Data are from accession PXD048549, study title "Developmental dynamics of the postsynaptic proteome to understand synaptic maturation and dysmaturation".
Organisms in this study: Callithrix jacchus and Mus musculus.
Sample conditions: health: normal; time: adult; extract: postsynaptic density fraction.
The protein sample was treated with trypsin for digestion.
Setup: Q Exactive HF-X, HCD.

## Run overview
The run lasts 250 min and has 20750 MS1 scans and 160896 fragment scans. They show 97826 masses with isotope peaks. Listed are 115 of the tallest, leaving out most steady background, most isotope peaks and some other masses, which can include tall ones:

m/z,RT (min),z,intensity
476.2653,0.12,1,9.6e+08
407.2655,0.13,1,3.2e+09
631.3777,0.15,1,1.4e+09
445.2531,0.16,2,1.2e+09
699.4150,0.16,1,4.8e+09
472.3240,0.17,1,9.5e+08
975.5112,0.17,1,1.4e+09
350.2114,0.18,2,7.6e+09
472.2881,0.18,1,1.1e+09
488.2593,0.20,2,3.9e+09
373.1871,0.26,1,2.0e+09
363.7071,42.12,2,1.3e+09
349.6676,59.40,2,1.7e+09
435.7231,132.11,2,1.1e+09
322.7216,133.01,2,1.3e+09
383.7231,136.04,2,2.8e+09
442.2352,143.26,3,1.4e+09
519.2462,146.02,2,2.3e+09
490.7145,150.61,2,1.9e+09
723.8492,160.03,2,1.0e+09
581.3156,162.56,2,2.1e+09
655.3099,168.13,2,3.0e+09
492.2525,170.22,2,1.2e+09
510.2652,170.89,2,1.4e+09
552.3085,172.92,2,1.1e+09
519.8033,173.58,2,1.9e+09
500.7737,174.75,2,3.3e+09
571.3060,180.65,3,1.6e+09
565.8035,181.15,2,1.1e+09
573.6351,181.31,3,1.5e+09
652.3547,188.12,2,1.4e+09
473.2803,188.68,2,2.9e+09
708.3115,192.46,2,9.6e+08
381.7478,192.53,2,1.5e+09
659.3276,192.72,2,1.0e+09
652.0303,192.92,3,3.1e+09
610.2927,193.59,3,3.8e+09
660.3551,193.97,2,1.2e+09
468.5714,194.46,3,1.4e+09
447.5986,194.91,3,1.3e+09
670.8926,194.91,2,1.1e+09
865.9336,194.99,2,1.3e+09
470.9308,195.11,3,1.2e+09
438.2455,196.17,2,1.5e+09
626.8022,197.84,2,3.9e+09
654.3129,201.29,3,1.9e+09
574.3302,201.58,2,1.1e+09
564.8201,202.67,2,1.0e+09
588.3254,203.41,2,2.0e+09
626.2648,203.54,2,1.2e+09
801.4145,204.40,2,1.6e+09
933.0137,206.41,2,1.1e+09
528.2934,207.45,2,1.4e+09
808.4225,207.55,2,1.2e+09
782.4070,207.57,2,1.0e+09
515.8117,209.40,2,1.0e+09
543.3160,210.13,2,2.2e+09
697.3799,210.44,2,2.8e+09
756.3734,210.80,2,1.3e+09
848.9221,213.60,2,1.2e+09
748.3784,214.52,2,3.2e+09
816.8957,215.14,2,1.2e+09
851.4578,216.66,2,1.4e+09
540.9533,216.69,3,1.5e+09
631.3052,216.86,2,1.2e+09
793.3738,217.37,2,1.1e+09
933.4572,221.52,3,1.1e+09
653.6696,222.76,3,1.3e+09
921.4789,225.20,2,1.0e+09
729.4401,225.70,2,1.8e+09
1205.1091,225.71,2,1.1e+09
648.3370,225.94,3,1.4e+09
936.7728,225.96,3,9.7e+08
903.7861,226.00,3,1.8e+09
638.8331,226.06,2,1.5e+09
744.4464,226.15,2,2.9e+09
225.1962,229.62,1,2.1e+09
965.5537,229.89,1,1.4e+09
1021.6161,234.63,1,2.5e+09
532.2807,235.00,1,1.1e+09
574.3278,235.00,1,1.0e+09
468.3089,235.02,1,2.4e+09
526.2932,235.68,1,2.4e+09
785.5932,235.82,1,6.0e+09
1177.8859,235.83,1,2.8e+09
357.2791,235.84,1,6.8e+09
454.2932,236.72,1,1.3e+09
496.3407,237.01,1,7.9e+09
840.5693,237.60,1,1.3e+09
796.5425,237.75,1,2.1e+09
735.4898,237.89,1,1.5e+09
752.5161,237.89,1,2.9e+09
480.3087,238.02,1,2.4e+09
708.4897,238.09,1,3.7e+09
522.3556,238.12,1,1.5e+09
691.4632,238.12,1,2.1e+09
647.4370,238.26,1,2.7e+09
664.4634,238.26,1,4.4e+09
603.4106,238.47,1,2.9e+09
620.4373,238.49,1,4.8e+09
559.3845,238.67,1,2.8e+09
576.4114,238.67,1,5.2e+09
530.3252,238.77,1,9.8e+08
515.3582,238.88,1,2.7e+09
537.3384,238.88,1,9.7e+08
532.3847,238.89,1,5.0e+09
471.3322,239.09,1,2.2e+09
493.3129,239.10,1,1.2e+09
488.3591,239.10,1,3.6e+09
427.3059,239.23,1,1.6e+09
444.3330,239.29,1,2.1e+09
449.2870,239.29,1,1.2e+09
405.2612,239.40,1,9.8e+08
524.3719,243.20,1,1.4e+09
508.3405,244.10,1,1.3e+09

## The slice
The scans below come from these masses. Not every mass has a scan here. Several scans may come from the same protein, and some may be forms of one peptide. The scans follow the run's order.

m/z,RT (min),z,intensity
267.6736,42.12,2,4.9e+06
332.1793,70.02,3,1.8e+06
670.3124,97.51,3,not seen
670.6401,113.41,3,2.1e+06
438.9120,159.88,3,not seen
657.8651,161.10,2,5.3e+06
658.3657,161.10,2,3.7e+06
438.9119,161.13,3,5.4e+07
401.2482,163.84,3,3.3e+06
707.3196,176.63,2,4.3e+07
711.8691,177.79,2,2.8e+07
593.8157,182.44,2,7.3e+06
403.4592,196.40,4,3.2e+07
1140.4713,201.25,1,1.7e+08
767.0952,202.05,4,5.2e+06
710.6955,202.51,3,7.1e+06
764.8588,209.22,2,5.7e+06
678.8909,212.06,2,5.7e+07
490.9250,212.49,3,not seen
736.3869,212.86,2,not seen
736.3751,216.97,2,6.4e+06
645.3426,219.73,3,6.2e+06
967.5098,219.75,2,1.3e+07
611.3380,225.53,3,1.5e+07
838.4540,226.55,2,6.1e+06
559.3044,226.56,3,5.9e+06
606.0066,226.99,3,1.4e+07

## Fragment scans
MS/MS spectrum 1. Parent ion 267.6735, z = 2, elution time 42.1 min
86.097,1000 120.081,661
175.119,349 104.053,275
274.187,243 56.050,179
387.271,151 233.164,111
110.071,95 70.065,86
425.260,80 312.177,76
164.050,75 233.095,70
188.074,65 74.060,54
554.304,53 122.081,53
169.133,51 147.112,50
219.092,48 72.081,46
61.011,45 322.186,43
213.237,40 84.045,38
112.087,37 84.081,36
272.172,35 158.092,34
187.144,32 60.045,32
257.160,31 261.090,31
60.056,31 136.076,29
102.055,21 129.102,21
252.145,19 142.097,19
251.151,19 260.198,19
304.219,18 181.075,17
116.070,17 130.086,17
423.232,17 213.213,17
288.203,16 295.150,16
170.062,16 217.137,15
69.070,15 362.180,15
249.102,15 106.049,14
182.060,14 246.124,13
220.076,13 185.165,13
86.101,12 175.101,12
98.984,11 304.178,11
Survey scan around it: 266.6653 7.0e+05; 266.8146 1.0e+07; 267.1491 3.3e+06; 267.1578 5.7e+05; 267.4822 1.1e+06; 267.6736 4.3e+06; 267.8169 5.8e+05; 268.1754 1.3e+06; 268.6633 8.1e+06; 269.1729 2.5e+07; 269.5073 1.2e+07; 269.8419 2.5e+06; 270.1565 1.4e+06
Ranked matches: no reliable match

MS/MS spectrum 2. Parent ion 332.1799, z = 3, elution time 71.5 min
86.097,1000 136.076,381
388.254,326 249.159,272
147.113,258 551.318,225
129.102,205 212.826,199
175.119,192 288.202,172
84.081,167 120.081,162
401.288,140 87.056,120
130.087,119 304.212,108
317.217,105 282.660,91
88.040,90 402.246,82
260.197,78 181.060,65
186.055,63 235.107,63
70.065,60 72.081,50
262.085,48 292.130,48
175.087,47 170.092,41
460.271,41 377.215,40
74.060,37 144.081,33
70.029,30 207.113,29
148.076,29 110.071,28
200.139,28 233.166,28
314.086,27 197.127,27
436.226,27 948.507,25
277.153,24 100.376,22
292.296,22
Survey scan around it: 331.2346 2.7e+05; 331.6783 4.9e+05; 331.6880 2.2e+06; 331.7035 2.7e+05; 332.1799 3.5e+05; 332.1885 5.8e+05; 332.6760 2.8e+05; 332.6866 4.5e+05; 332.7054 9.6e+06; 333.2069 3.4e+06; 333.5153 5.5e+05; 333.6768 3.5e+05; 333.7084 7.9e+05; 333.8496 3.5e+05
Ranked matches: no confident match

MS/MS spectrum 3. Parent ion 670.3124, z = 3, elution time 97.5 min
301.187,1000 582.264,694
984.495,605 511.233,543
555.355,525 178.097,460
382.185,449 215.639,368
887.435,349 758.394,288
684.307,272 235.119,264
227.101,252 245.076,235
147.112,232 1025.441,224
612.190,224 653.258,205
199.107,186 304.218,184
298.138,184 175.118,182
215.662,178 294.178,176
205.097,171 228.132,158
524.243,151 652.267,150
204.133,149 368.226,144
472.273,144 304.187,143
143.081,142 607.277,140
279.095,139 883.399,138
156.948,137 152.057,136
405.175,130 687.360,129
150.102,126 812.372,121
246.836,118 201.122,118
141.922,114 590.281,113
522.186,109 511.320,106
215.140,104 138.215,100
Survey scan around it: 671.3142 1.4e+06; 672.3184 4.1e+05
Ranked matches:
  INEDSNHGSAPPSLSSDPGK | strong, 90%
Interpreted peaks: y3+ = 301.19, y10+ = 984.50, y9+ = 887.44, y1+ = 147.11, b10+ = 1025.44, b2+ = 228.13, y2+ = 204.13, y6+ = 590.28

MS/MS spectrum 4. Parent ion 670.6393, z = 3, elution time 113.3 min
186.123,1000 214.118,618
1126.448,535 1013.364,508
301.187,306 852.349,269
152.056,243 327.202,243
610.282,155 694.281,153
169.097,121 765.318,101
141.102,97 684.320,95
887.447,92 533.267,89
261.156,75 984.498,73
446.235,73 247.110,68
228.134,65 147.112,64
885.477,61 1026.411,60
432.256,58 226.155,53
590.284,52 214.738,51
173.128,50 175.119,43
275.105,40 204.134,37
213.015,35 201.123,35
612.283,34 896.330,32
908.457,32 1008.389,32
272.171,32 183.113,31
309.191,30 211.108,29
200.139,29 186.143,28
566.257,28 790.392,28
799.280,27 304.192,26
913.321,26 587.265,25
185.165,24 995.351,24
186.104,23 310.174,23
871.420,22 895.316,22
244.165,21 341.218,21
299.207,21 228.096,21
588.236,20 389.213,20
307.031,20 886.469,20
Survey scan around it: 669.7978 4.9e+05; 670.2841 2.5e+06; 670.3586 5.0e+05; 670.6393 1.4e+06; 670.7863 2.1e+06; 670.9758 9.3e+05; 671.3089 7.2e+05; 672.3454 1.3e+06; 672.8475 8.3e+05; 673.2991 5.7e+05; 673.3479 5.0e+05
Against scan 3, this peptide measures about 0.98 Da heavier. Shared peaks include scan 3's b2+, y1+, y2+, y3+, y9+ and y10+. Shifted by that mass: scan 3's b10+ to 1026.41.
Ranked matches:
  INEDSN(+0.98)HGSAPPSLSSDPGK | moderate, 80%
  another sequence or form | very weak, 20%
Interpreted peaks: y2-H2O+ = 186.12, y3+ = 301.19, y9+ = 887.45, y10+ = 984.50, b2+ = 228.13, y1+ = 147.11, b10+ = 1026.41, y2+ = 204.13, b2-NH3+ = 211.11, a2+ = 200.14, y8+ = 790.39

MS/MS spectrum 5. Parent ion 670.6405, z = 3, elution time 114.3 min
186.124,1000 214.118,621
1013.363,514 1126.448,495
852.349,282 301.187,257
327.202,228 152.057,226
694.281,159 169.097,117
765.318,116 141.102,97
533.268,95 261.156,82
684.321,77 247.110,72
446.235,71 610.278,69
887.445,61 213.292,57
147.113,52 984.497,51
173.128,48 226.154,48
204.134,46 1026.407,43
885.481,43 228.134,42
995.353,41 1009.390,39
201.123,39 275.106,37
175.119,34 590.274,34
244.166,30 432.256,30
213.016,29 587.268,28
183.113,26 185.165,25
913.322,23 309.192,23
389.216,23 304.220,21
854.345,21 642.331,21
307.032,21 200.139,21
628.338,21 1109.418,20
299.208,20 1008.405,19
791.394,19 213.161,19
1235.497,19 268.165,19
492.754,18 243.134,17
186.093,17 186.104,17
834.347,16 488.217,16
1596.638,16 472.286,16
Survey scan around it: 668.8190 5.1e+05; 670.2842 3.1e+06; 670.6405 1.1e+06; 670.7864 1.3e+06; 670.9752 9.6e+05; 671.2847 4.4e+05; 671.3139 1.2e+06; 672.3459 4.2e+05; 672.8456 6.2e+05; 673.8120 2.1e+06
Against scan 3, the neutral mass is about 0.98 Da heavier. Shared peaks include that scan's b2+, y1+, y2+, y3+, y6+, y9+ and y10+. Moved by the same mass: scan 3's b10+ to 1026.41.
Ranked matches:
  INEDSN(+0.98)HGSAPPSLSSDPGK | moderate, 75%
  another sequence or form | very weak, 25%
Interpreted peaks: y2-H2O+ = 186.12, y3+ = 301.19, y9+ = 887.45, y1+ = 147.11, y10+ = 984.50, y2+ = 204.13, b10+ = 1026.41, b2+ = 228.13, b10-NH3+ = 1009.39, y6+ = 590.27, a2+ = 200.14, b10-H2O+ = 1008.41, y10++ = 492.75

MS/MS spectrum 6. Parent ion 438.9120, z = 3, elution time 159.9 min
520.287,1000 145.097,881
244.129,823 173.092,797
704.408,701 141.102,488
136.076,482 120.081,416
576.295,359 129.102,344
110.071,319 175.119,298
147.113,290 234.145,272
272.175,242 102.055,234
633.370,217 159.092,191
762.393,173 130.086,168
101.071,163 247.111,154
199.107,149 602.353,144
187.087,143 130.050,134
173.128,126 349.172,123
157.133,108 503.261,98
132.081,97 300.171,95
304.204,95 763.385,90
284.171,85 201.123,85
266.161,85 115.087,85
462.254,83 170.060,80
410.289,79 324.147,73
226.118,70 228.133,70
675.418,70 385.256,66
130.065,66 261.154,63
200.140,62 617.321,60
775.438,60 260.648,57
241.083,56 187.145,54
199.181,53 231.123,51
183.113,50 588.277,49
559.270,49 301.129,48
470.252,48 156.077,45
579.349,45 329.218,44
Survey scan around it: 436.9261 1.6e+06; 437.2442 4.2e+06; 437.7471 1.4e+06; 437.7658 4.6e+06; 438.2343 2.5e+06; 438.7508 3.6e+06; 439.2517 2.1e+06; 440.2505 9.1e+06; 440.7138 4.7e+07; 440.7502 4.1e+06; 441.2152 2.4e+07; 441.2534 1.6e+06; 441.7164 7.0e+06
Ranked matches:
  KHPEPFFTLAK | strong, 90%
Interpreted peaks: immonium F = 120.08, b10-NH3++ = 576.30, y1-H2O+ = 129.10, immonium H = 110.07, y1+ = 147.11, immonium E = 102.06, y1-NH3+ = 130.09, y2-NH3+ = 201.12, b2+ = 266.16, y2-H2O+ = 200.14, y5+ = 579.35
Likely co-fragmented peptide: TAALPTFR/2 at m/z 438.75, with b2+ = 173.09, y1+ = 175.12, b3+ = 244.13, y4+ = 520.29, y5+ = 633.37, y6+ = 704.41

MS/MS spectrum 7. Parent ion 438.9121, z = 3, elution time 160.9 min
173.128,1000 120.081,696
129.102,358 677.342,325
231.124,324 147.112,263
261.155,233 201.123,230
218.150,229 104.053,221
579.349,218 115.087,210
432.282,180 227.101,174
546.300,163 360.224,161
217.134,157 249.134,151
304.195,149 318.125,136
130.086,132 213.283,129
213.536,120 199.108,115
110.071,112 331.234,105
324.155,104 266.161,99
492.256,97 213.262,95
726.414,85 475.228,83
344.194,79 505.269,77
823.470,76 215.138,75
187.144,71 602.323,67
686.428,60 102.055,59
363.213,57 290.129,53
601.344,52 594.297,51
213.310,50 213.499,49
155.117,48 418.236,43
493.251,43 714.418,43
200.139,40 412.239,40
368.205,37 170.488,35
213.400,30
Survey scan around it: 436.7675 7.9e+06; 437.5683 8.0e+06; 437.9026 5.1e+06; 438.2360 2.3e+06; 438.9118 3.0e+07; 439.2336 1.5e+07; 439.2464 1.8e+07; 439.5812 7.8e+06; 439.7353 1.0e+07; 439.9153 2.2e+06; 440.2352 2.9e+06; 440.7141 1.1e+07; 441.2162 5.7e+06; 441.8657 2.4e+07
The same precursor as scan 6. Recurring here: scan 6's b2+, y1+ and y5+.
Ranked matches:
  KHPEPFFTLAK | very strong, 99%
Interpreted peaks: immonium F = 120.08, y1-H2O+ = 129.10, y1+ = 147.11, y2-NH3+ = 201.12, y2+ = 218.15, y5+ = 579.35, y4+ = 432.28, b2-NH3+ = 249.13, y1-NH3+ = 130.09, immonium H = 110.07, y3+ = 331.23, PEP internal = 324.16, b2+ = 266.16, b4+ = 492.26, y6+ = 726.41, b4-NH3+ = 475.23, y7+ = 823.47, immonium E = 102.06, b3+ = 363.21, y2-H2O+ = 200.14, y7++ = 412.24

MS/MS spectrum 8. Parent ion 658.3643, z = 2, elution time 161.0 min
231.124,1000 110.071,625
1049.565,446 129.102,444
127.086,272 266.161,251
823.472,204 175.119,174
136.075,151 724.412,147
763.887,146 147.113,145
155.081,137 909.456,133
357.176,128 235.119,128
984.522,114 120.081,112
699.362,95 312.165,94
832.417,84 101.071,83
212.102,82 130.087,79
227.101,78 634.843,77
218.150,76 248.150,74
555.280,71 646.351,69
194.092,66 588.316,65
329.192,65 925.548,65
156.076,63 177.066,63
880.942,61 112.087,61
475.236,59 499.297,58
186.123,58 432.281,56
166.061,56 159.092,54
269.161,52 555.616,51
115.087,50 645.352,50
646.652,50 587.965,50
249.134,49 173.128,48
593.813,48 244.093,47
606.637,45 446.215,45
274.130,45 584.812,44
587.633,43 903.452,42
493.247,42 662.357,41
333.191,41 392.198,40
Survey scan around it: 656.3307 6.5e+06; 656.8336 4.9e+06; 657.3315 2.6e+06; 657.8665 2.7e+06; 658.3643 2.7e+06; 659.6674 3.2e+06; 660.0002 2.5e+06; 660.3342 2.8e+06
Ranked matches:
  KHPEPFFTLAK at M+1 | very strong, 99%
Interpreted peaks: immonium H = 110.07, y9+ = 1049.57, y1-H2O+ = 129.10, b2+ = 266.16, y7+ = 823.47, y1+ = 147.11, immonium F = 120.08, y1-NH3+ = 130.09, y2+ = 218.15, b2-H2O+ = 248.15, y4+ = 432.28, b2-NH3+ = 249.13, y10++ = 593.81, b10++ = 584.81, PFFT internal = 493.25, PFF internal = 392.20

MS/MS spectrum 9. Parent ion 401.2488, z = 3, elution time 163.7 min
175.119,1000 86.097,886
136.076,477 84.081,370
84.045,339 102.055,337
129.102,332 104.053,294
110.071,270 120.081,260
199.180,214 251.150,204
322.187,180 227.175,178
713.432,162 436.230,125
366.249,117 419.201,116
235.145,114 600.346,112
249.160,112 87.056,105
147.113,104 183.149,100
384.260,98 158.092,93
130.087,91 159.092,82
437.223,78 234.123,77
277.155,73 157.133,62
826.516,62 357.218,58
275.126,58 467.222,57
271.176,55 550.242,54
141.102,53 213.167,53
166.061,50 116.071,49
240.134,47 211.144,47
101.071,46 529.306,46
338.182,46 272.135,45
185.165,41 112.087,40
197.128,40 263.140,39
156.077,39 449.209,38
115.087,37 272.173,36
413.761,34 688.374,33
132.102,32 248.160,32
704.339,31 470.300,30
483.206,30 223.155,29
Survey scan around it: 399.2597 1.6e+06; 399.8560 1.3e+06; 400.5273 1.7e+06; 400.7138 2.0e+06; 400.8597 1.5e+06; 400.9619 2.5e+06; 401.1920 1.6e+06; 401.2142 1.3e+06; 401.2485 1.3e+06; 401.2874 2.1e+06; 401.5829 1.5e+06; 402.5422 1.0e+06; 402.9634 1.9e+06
Ranked matches:
  VYIILAKPER | very strong, 99%
Interpreted peaks: y1+ = 175.12, immonium L/I = 86.10, immonium Y = 136.08, immonium K-NH3 = 84.08, immonium E-H2O = 84.05, immonium E = 102.06, y6+ = 713.43, a2+ = 235.15, y5+ = 600.35, y1-NH3+ = 158.09, y7+ = 826.52, y6++ = 357.22, y4+ = 529.31, immonium R-NH3 = 112.09, b2+ = 263.14, y7++ = 413.76, y8++ = 470.30

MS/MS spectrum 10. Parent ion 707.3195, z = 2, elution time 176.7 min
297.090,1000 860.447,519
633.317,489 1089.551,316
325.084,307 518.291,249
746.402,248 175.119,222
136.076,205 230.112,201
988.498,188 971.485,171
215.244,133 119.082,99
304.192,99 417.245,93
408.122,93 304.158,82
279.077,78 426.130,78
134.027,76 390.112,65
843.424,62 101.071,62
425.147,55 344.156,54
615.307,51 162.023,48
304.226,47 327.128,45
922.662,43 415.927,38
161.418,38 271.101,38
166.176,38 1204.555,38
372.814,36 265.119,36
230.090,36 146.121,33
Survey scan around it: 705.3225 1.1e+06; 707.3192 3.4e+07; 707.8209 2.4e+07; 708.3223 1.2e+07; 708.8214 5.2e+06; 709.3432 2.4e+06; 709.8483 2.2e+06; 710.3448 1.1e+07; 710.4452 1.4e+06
Ranked matches:
  C(+58.01)YTQNIDTLER | very strong, 99%
Interpreted peaks: a2+ = 297.09, y7+ = 860.45, y5+ = 633.32, y9+ = 1089.55, b2+ = 325.08, y4+ = 518.29, y6+ = 746.40, y1+ = 175.12, immonium Y = 136.08, TQ internal = 230.11, y8+ = 988.50, y8-NH3+ = 971.49, y3+ = 417.25, b3-H2O+ = 408.12, y2+ = 304.16, b3+ = 426.13, a1+ = 134.03, y7-NH3+ = 843.42, immonium Q = 101.07, TQN internal = 344.16, y5-H2O+ = 615.31, YT internal = 265.12

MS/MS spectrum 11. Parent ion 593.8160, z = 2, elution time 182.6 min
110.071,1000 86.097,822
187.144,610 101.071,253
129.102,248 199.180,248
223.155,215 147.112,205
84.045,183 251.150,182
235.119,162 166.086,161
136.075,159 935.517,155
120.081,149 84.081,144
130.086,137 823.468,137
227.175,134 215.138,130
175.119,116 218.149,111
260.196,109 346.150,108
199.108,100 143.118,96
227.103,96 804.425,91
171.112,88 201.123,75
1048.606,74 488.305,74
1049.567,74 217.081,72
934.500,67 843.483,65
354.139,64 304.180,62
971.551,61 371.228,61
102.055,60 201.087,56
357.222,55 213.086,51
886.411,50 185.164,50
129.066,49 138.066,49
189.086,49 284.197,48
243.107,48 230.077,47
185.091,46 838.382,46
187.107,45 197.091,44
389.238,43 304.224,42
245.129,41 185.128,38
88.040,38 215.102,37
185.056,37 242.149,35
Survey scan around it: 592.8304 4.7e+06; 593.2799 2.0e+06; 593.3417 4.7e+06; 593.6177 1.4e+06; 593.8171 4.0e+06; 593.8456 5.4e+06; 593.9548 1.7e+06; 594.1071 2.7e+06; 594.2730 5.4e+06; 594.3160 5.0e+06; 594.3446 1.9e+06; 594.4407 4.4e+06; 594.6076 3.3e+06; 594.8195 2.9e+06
Against scan 7, this peptide measures about 128.10 Da lighter. The peaks in common include that scan's y1+, y2+ and y7+. Moved by the same mass: scan 7's b3+ to 235.12 (b2+ here).
Ranked matches:
  HPEPFFTLAK | very strong, 99%
Interpreted peaks: immonium H = 110.07, immonium L/I = 86.10, y1-H2O+ = 129.10, y1+ = 147.11, immonium E-H2O = 84.05, b2+ = 235.12, immonium F = 120.08, immonium K-NH3 = 84.08, y1-NH3+ = 130.09, y7+ = 823.47, y2+ = 218.15, b3-H2O+ = 346.15, y2-NH3+ = 201.12, y9+ = 1049.57, y8-H2O+ = 934.50, immonium E = 102.06, b7-H2O+ = 838.38

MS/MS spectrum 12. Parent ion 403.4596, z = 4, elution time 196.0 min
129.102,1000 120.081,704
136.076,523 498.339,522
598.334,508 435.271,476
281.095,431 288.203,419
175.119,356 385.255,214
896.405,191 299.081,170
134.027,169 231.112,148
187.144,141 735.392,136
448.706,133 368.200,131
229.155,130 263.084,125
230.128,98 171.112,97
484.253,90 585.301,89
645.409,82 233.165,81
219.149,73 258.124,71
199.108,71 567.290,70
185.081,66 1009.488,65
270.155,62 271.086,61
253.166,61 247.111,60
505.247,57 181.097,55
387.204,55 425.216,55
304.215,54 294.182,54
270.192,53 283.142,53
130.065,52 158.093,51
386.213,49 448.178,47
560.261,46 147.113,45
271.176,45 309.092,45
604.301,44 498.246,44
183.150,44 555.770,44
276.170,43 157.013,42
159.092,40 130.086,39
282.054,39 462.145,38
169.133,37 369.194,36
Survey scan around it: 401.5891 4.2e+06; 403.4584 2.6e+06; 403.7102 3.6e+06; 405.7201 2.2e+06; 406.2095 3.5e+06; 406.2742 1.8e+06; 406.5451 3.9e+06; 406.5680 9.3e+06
Ranked matches:
  QFKPTIC(+58.01)HYFIR | very strong, 99%
Interpreted peaks: immonium F = 120.08, immonium Y = 136.08, y4+ = 598.33, y3+ = 435.27, y2+ = 288.20, y1+ = 175.12, y6+ = 896.41, C(+58.01)H internal = 299.08, y5+ = 735.39, y6++ = 448.71, y5++ = 368.20, PT-CO internal = 171.11, b4-NH3+ = 484.25, b5-NH3+ = 585.30, b2-H2O+ = 258.12, PT internal = 199.11, y7+ = 1009.49, C(+58.01)H-CO internal = 271.09, y7++ = 505.25, PT-H2O internal = 181.10, b3-NH3+ = 387.20, y2-H2O+ = 270.19, y1-NH3+ = 158.09, y2-NH3+ = 271.18, y9++ = 604.30, b8-H2O++ = 498.25, y8++ = 555.77, FK internal = 276.17, C(+58.01)HY internal = 462.15

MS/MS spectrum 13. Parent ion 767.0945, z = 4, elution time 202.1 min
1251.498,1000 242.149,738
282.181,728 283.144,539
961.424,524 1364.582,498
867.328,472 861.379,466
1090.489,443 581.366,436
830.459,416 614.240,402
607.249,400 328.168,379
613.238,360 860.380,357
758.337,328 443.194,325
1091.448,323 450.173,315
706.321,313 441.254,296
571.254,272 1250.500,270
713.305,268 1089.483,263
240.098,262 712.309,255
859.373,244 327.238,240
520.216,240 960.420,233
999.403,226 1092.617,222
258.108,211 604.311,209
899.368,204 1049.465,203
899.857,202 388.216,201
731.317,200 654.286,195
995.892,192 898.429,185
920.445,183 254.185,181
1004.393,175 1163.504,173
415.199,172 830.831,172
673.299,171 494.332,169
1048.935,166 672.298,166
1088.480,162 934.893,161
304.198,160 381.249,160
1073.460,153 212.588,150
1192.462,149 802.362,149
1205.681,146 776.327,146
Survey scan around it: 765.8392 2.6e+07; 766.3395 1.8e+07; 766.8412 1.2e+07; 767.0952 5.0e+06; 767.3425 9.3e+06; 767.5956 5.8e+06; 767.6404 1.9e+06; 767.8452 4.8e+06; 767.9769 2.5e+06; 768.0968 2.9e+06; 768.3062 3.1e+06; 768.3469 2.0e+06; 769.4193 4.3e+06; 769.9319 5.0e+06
Ranked matches:
  IAGLEQEDLVEAHGTFYTSHC(+58.01)VSPSC(+58.01)R | very strong, 99%
Interpreted peaks: b3+ = 242.15, y7+ = 867.33, y22+++ = 861.38, y5+ = 607.25, y6+ = 706.32, y4+ = 520.22, y17++ = 999.40, y15++ = 899.37, y8+ = 1004.39, y14++ = 830.83, y18++ = 1048.94, y16++ = 934.89, y10+ = 1192.46

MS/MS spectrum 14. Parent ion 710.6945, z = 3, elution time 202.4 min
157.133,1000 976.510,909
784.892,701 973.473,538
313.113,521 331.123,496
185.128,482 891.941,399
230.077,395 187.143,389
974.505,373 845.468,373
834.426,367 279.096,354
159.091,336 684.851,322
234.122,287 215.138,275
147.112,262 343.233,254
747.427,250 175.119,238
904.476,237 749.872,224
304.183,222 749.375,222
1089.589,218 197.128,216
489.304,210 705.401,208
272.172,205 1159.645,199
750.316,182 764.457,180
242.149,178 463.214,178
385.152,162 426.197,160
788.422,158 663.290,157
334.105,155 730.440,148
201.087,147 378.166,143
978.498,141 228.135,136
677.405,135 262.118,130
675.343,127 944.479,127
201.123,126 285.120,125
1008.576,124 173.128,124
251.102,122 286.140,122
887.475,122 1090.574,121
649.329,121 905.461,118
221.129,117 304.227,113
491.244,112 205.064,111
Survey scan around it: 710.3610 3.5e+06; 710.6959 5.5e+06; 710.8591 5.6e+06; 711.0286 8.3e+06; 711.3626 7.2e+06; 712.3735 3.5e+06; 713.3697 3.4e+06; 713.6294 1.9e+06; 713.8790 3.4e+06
Ranked matches:
  ALYDVAEAEEQFPAPARPR | very strong, 99%
Interpreted peaks: a2+ = 157.13, y14++ = 784.89, y17++ = 973.47, b2+ = 185.13, y16++ = 891.94, y15++ = 834.43, y12++ = 684.85, y7-NH3+ = 747.43, y1+ = 175.12, y13++ isotope = 749.87, y13++ = 749.38, y2+ = 272.17, y7+ = 764.46, b4+ = 463.21, YDV internal = 378.17, DVA internal = 286.14, y11++ = 649.33

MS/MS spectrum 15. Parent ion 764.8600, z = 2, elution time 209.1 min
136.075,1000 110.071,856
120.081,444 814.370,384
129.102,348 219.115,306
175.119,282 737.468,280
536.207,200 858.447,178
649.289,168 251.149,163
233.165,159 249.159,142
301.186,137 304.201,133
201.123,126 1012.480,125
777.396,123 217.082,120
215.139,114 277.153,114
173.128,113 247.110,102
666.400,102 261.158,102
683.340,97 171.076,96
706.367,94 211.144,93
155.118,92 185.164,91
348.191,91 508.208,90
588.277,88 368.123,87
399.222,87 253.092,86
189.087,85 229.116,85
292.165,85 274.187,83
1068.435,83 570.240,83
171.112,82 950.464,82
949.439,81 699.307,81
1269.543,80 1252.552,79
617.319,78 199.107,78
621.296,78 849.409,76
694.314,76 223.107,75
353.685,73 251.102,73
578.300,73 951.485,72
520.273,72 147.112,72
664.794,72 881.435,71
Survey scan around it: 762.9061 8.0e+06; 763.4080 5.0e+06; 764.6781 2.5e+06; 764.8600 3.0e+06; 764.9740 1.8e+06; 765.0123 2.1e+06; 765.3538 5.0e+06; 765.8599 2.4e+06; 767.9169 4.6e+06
Ranked matches:
  LYALDQMIASC(+58.01)SR | strong, 90%
Interpreted peaks: immonium Y = 136.08, y1+ = 175.12, a2+ = 249.16, b2+ = 277.15, b3+ = 348.19, y9+ = 1068.44, y12-H2O++ = 699.31, y11+ = 1252.55, y6+ = 694.31

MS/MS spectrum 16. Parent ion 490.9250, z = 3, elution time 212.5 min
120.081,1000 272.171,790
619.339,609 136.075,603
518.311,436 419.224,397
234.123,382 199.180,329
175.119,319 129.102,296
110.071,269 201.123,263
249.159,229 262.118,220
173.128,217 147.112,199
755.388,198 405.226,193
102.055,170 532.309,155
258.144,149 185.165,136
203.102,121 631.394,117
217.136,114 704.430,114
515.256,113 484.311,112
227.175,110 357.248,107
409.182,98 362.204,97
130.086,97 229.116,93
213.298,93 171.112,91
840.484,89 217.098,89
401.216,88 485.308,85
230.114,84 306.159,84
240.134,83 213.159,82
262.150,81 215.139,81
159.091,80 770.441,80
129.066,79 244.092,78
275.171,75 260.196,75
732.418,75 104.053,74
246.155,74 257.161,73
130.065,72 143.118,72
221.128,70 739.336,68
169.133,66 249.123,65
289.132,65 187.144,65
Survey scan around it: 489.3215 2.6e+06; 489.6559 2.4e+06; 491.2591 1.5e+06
Ranked matches:
  NFFTQTLSLGSQK | very strong, 99%
Interpreted peaks: immonium F = 120.08, y6+ = 619.34, y4+ = 419.22, a2+ = 234.12, y1-H2O+ = 129.10, b2+ = 262.12, y1+ = 147.11, y5+ = 532.31, y2-NH3+ = 258.14, b3+ = 409.18, y3+ = 362.20, y1-NH3+ = 130.09, y4-H2O+ = 401.22, y2+ = 275.17, y7+ = 732.42, y2-H2O+ = 257.16, b6+ = 739.34

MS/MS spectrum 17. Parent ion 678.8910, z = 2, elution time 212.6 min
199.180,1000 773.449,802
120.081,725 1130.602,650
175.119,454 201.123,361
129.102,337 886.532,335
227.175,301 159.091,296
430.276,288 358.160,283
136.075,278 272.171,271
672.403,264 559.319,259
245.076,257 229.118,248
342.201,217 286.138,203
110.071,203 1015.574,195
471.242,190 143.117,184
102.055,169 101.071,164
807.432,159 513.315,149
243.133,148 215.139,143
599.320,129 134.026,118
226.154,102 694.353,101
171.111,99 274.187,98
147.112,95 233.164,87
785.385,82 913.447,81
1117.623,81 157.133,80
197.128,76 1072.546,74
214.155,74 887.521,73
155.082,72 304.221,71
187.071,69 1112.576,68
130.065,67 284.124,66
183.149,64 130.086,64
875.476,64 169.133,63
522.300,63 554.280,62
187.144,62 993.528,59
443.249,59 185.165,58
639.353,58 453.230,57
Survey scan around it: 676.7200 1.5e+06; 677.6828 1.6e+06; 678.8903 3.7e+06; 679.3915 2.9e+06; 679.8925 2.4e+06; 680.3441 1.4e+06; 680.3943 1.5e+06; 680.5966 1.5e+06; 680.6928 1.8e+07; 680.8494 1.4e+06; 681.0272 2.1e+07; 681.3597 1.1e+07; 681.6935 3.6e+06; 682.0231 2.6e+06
Ranked matches:
  LLDELTLEGVVR | very strong, 99%
Interpreted peaks: a2+ = 199.18, y7+ = 773.45, y10+ = 1130.60, y1+ = 175.12, LD-CO internal = 201.12, y8+ = 886.53, b2+ = 227.18, y4+ = 430.28, LDE internal = 358.16, y6+ = 672.40, y5+ = 559.32, DE internal = 245.08, LD internal = 229.12, b3+ = 342.20, EGV internal = 286.14, y9+ = 1015.57, b4+ = 471.24, immonium E = 102.06, EL internal = 243.13, LT internal = 215.14, y2+ = 274.19, LT-H2O internal = 197.13, EG internal = 187.07, LT-CO internal = 187.14, a4+ = 443.25, b4-H2O+ = 453.23

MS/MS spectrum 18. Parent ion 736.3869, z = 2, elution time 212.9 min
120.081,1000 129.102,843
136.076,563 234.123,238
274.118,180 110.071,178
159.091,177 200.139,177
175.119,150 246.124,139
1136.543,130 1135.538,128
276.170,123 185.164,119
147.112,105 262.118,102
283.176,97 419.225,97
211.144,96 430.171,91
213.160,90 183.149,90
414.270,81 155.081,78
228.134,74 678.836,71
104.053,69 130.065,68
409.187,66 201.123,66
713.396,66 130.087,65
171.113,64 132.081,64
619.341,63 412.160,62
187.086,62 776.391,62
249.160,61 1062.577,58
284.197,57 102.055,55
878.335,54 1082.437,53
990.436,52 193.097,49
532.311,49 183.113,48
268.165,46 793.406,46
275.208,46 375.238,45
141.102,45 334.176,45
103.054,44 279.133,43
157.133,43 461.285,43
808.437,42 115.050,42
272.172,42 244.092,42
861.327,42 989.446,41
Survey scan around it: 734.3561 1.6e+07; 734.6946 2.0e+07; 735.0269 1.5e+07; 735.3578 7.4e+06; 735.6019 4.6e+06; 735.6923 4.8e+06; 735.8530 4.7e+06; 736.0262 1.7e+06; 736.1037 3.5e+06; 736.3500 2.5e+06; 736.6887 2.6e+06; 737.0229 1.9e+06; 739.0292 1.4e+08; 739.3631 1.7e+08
Ranked matches:
  NFFTQTLSLGSQK at M+1 | strong, 85%
  another sequence or form | very weak, 15%
Interpreted peaks: immonium F = 120.08, y1-H2O+ = 129.10, a2+ = 234.12, y1+ = 147.11, b2+ = 262.12, y4+ = 419.23, b3+ = 409.19, y1-NH3+ = 130.09, y6+ = 619.34, y10+ = 1062.58, y5+ = 532.31

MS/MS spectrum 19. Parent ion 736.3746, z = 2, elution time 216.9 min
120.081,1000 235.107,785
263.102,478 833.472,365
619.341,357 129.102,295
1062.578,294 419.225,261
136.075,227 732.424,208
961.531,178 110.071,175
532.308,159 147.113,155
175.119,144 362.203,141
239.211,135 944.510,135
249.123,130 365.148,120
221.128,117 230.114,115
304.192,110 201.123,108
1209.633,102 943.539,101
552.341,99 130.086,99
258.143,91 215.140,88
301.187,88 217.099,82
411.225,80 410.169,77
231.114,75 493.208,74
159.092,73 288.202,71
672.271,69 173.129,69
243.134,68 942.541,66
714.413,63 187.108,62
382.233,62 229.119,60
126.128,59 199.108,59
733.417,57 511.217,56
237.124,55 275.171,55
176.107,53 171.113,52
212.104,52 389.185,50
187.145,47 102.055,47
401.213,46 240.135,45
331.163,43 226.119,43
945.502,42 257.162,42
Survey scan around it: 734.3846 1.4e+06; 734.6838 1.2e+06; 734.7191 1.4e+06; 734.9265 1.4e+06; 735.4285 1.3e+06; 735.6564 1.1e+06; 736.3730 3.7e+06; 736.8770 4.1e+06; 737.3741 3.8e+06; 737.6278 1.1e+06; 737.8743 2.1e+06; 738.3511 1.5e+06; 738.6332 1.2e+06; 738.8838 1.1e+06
Compared with scan 16, the neutral mass is about 0.98 Da heavier. Recurring here: scan 16's y1+, y2+, y3+, y4+, y5+, y6+ and y7+. Shifted by that mass: scan 16's b2+ to 263.10, b3+ to 410.17.
Ranked matches:
  N(+0.98)FFTQTLSLGSQK | very strong, 98%
Interpreted peaks: immonium F = 120.08, a2+ = 235.11, b2+ = 263.10, y8+ = 833.47, y6+ = 619.34, y1-H2O+ = 129.10, y10+ = 1062.58, y4+ = 419.23, y7+ = 732.42, y9+ = 961.53, y5+ = 532.31, y1+ = 147.11, y3+ = 362.20, y9-NH3+ = 944.51, FT internal = 249.12, FT-CO internal = 221.13, TQ internal = 230.11, LS internal = 201.12, y1-NH3+ = 130.09, y2-NH3+ = 258.14, TL internal = 215.14, b3+ = 410.17, FT-H2O internal = 231.11, b4-H2O+ = 493.21, LS-CO internal = 173.13, y7-H2O+ = 714.41, b4+ = 511.22, y2+ = 275.17, LG internal = 171.11, TQ-H2O internal = 212.10, TL-CO internal = 187.15, y4-H2O+ = 401.21, TQT internal = 331.16, y2-H2O+ = 257.16

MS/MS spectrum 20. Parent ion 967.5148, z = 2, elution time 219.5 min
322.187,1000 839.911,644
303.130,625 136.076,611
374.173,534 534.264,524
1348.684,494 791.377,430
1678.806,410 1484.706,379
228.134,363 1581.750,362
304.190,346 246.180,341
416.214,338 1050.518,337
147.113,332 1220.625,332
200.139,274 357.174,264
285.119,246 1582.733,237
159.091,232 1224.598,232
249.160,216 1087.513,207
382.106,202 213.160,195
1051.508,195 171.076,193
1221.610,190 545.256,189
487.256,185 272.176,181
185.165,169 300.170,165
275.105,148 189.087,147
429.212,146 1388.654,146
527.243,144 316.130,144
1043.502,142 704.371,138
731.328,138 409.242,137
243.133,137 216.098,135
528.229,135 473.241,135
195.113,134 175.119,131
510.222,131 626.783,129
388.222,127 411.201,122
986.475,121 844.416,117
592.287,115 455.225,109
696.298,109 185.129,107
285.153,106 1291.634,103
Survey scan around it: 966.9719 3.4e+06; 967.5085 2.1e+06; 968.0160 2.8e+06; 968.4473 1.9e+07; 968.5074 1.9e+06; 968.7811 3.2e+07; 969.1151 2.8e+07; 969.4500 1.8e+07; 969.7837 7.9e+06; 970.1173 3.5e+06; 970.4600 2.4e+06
Ranked matches:
  VIC(+58.01)LVGAGISTSAGIPDFR | strong, 90%
Interpreted peaks: y2+ = 322.19, b3+ = 374.17, y4+ = 534.26, y14+ = 1348.68, VGA internal = 228.13, y10+ = 1050.52, y12+ = 1220.63, b2+ = 213.16, b4+ = 487.26, a2+ = 185.17, y6+ = 704.37, SAG internal = 216.10, y9-H2O++ = 473.24, y1+ = 175.12, VGAG internal = 285.15

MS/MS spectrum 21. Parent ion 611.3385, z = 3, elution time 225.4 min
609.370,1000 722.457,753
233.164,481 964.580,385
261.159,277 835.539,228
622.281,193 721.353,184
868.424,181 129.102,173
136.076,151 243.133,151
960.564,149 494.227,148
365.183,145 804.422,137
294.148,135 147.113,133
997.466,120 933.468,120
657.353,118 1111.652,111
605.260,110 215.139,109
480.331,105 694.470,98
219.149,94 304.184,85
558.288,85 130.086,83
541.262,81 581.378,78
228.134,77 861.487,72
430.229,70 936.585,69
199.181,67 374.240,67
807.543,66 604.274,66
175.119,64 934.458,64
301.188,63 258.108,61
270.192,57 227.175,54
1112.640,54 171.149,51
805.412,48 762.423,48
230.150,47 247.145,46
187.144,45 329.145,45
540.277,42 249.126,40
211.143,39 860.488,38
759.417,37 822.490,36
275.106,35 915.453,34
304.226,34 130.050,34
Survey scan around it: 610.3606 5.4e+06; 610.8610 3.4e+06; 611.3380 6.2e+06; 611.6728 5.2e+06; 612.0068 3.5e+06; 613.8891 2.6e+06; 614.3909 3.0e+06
Ranked matches:
  RLPLEILEFVQEAM(+15.99)K | very strong, 99%
Interpreted peaks: b5+ = 609.37, b6+ = 722.46, b8+ = 964.58, b7+ = 835.54, y5+ = 622.28, y6+ = 721.35, y7+ = 868.42, y1-H2O+ = 129.10, LE internal = 243.13, y4+ = 494.23, y3+ = 365.18, y7-CH4SO+ = 804.42, y2+ = 294.15, y1+ = 147.11, y8+ = 997.47, y8-CH4SO+ = 933.47, y6-CH4SO+ = 657.35, b9+ = 1111.65, y5-NH3+ = 605.26, LE-CO internal = 215.14, b4+ = 480.33, FV-CO internal = 219.15, y5-CH4SO+ = 558.29, y1-NH3+ = 130.09, a5+ = 581.38, VQ internal = 228.13, y4-CH4SO+ = 430.23, a8+ = 936.59, IL-CO internal = 199.18, a7+ = 807.54, y5-H2O+ = 604.27, b3-H2O++ = 175.12, y3-CH4SO+ = 301.19, QE internal = 258.11, b2+ = 270.19, IL internal = 227.18, y2-CH4SO+ = 230.15, FV internal = 247.15, QEA internal = 329.15, LP internal = 211.14

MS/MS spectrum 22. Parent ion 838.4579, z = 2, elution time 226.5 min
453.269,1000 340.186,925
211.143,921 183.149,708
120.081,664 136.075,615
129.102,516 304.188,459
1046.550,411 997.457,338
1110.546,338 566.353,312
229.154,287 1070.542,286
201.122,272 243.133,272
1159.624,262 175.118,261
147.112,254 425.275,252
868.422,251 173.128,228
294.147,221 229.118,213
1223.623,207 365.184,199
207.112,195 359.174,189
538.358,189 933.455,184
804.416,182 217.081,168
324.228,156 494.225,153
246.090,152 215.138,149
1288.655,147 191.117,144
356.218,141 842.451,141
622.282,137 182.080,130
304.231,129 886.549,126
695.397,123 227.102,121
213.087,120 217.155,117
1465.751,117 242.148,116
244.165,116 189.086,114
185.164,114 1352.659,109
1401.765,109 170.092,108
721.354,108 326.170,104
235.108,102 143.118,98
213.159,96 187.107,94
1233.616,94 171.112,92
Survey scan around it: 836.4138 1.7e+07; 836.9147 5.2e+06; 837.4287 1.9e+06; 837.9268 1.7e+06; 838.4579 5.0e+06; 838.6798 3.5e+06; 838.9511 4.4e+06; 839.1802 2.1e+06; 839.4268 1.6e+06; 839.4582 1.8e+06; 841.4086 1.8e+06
Relative to scan 21, the neutral mass is about 156.09 Da lighter. Shared peaks include scan 21's y1+, y2+, y3+, y4+, y5+, y6+, y7+ and y8+. Shifted by that mass: scan 21's b5+ to 453.27 (b4+ here), b6+ to 566.35 (b5+ here).
Ranked matches:
  LPLEILEFVQEAM(+15.99)K | strong, 90%
Interpreted peaks: b4+ = 453.27, PLE internal = 340.19, b2+ = 211.14, a2+ = 183.15, immonium F = 120.08, y1-H2O+ = 129.10, y9-CH4SO+ = 1046.55, y8+ = 997.46, y9+ = 1110.55, b5+ = 566.35, y1+ = 147.11, a4+ = 425.28, y7+ = 868.42, y2+ = 294.15, y10+ = 1223.62, y3+ = 365.18, a5+ = 538.36, b3+ = 324.23, y4+ = 494.23, LEI internal = 356.22, y5+ = 622.28, PLEILE internal = 695.40, y12+ = 1465.75, y11+ = 1352.66, y12-CH4SO+ = 1401.77, y6+ = 721.35

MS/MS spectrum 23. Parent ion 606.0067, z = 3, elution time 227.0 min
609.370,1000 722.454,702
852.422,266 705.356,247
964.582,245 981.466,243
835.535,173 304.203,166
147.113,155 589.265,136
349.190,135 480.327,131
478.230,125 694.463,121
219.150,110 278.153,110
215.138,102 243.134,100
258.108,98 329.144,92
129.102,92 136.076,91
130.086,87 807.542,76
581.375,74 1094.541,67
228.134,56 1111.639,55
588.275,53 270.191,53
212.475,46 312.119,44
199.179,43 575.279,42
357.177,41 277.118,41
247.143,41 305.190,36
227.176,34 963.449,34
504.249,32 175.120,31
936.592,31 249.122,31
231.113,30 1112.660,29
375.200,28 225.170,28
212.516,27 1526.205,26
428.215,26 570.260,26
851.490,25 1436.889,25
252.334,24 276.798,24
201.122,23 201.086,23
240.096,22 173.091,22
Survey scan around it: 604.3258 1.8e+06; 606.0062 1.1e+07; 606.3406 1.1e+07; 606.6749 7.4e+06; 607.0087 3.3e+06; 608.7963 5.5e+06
Against scan 21, the neutral mass is about 16.00 Da lighter. Shared peaks include scan 21's b2+, b4+, b5+, b6+, b7+, b8+, b9+ and y1+. Shifted by that mass: scan 21's y2+ to 278.15, y3+ to 349.19, y4+ to 478.23, y6+ to 705.36, y7+ to 852.42.
Ranked matches:
  RLPLEILEFVQEAMK | very strong, 99%
Interpreted peaks: b5+ = 609.37, b6+ = 722.45, y7+ = 852.42, y6+ = 705.36, b8+ = 964.58, y8+ = 981.47, b7+ = 835.54, y1+ = 147.11, y5-NH3+ = 589.27, y3+ = 349.19, b4+ = 480.33, y4+ = 478.23, FV-CO internal = 219.15, y2+ = 278.15, LE-CO internal = 215.14, LE internal = 243.13, QE internal = 258.11, QEA internal = 329.14, y1-H2O+ = 129.10, y1-NH3+ = 130.09, a7+ = 807.54, a5+ = 581.38, y9+ = 1094.54, VQ internal = 228.13, b9+ = 1111.64, y5-H2O+ = 588.28, b2+ = 270.19, IL-CO internal = 199.18, VQE internal = 357.18, EF internal = 277.12, FV internal = 247.14, b5++ = 305.19, IL internal = 227.18, y8-H2O+ = 963.45, b3-H2O++ = 175.12, EF-CO internal = 249.12, FVQ internal = 375.20, VQEA internal = 428.22, EA internal = 201.09, QE-H2O internal = 240.10, EA-CO internal = 173.09

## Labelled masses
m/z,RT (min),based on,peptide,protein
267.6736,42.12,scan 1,not assigned,-
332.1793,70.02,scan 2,not assigned,-
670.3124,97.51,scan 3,INEDSNHGSAPPSLSSDPGK,PLCB1
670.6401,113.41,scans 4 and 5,INEDSN(+0.98)HGSAPPSLSSDPGK (uncertain),"PLCB1, if the peptide is right"
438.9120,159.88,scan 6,KHPEPFFTLAK,SIRT2
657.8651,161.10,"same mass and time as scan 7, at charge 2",KHPEPFFTLAK,SIRT2
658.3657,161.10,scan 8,KHPEPFFTLAK at M+1,SIRT2
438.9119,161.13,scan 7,KHPEPFFTLAK,SIRT2
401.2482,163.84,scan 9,VYIILAKPER,GRM5
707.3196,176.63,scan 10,C(+58.01)YTQNIDTLER,SIRT2
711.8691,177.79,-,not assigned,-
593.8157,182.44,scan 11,HPEPFFTLAK,SIRT2
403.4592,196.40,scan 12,QFKPTIC(+58.01)HYFIR,SIRT2
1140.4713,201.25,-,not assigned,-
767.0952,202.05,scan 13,IAGLEQEDLVEAHGTFYTSHC(+58.01)VSPSC(+58.01)R,SIRT2
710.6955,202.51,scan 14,ALYDVAEAEEQFPAPARPR,GRM5
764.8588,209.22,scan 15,LYALDQMIASC(+58.01)SR,Rb1cc1
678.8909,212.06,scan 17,LLDELTLEGVVR,SIRT2
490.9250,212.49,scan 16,NFFTQTLSLGSQK,SIRT2
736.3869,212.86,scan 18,NFFTQTLSLGSQK at M+1,SIRT2
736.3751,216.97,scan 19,N(+0.98)FFTQTLSLGSQK,SIRT2
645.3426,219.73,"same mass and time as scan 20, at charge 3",VIC(+58.01)LVGAGISTSAGIPDFR,SIRT2
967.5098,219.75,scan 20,VIC(+58.01)LVGAGISTSAGIPDFR,SIRT2
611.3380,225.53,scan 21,RLPLEILEFVQEAM(+15.99)K,PLCB1
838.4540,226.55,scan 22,LPLEILEFVQEAM(+15.99)K,PLCB1
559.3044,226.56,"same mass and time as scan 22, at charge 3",LPLEILEFVQEAM(+15.99)K,PLCB1
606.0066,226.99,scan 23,RLPLEILEFVQEAMK,PLCB1

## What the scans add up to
- Scans 3, 21, 22 and 23: 3 peptides of 1-phosphatidylinositol 4,5-bisphosphate phosphodiesterase (PLCB1, U3EKX0). These scans cover residues 1156-1170 and 1173-1192 of its 1216 residues. Scans 4 and 5 may belong here too.
- Scans 6, 7, 8, 10, 11, 12, 13, 16, 17, 18, 19 and 20: 8 peptides of NAD-dependent protein deacetylase (SIRT2, U3F1Y5). These scans cover residues 43-55, 58-69, 79-97, 126-136, 142-153 and 164-201 of its 389 residues.
- Scans 9 and 14: 2 peptides of Metabotropic glutamate receptor 5 (GRM5, A0A8I3X7H9). These scans cover residues 830-839 and 1005-1023 of its 1218 residues.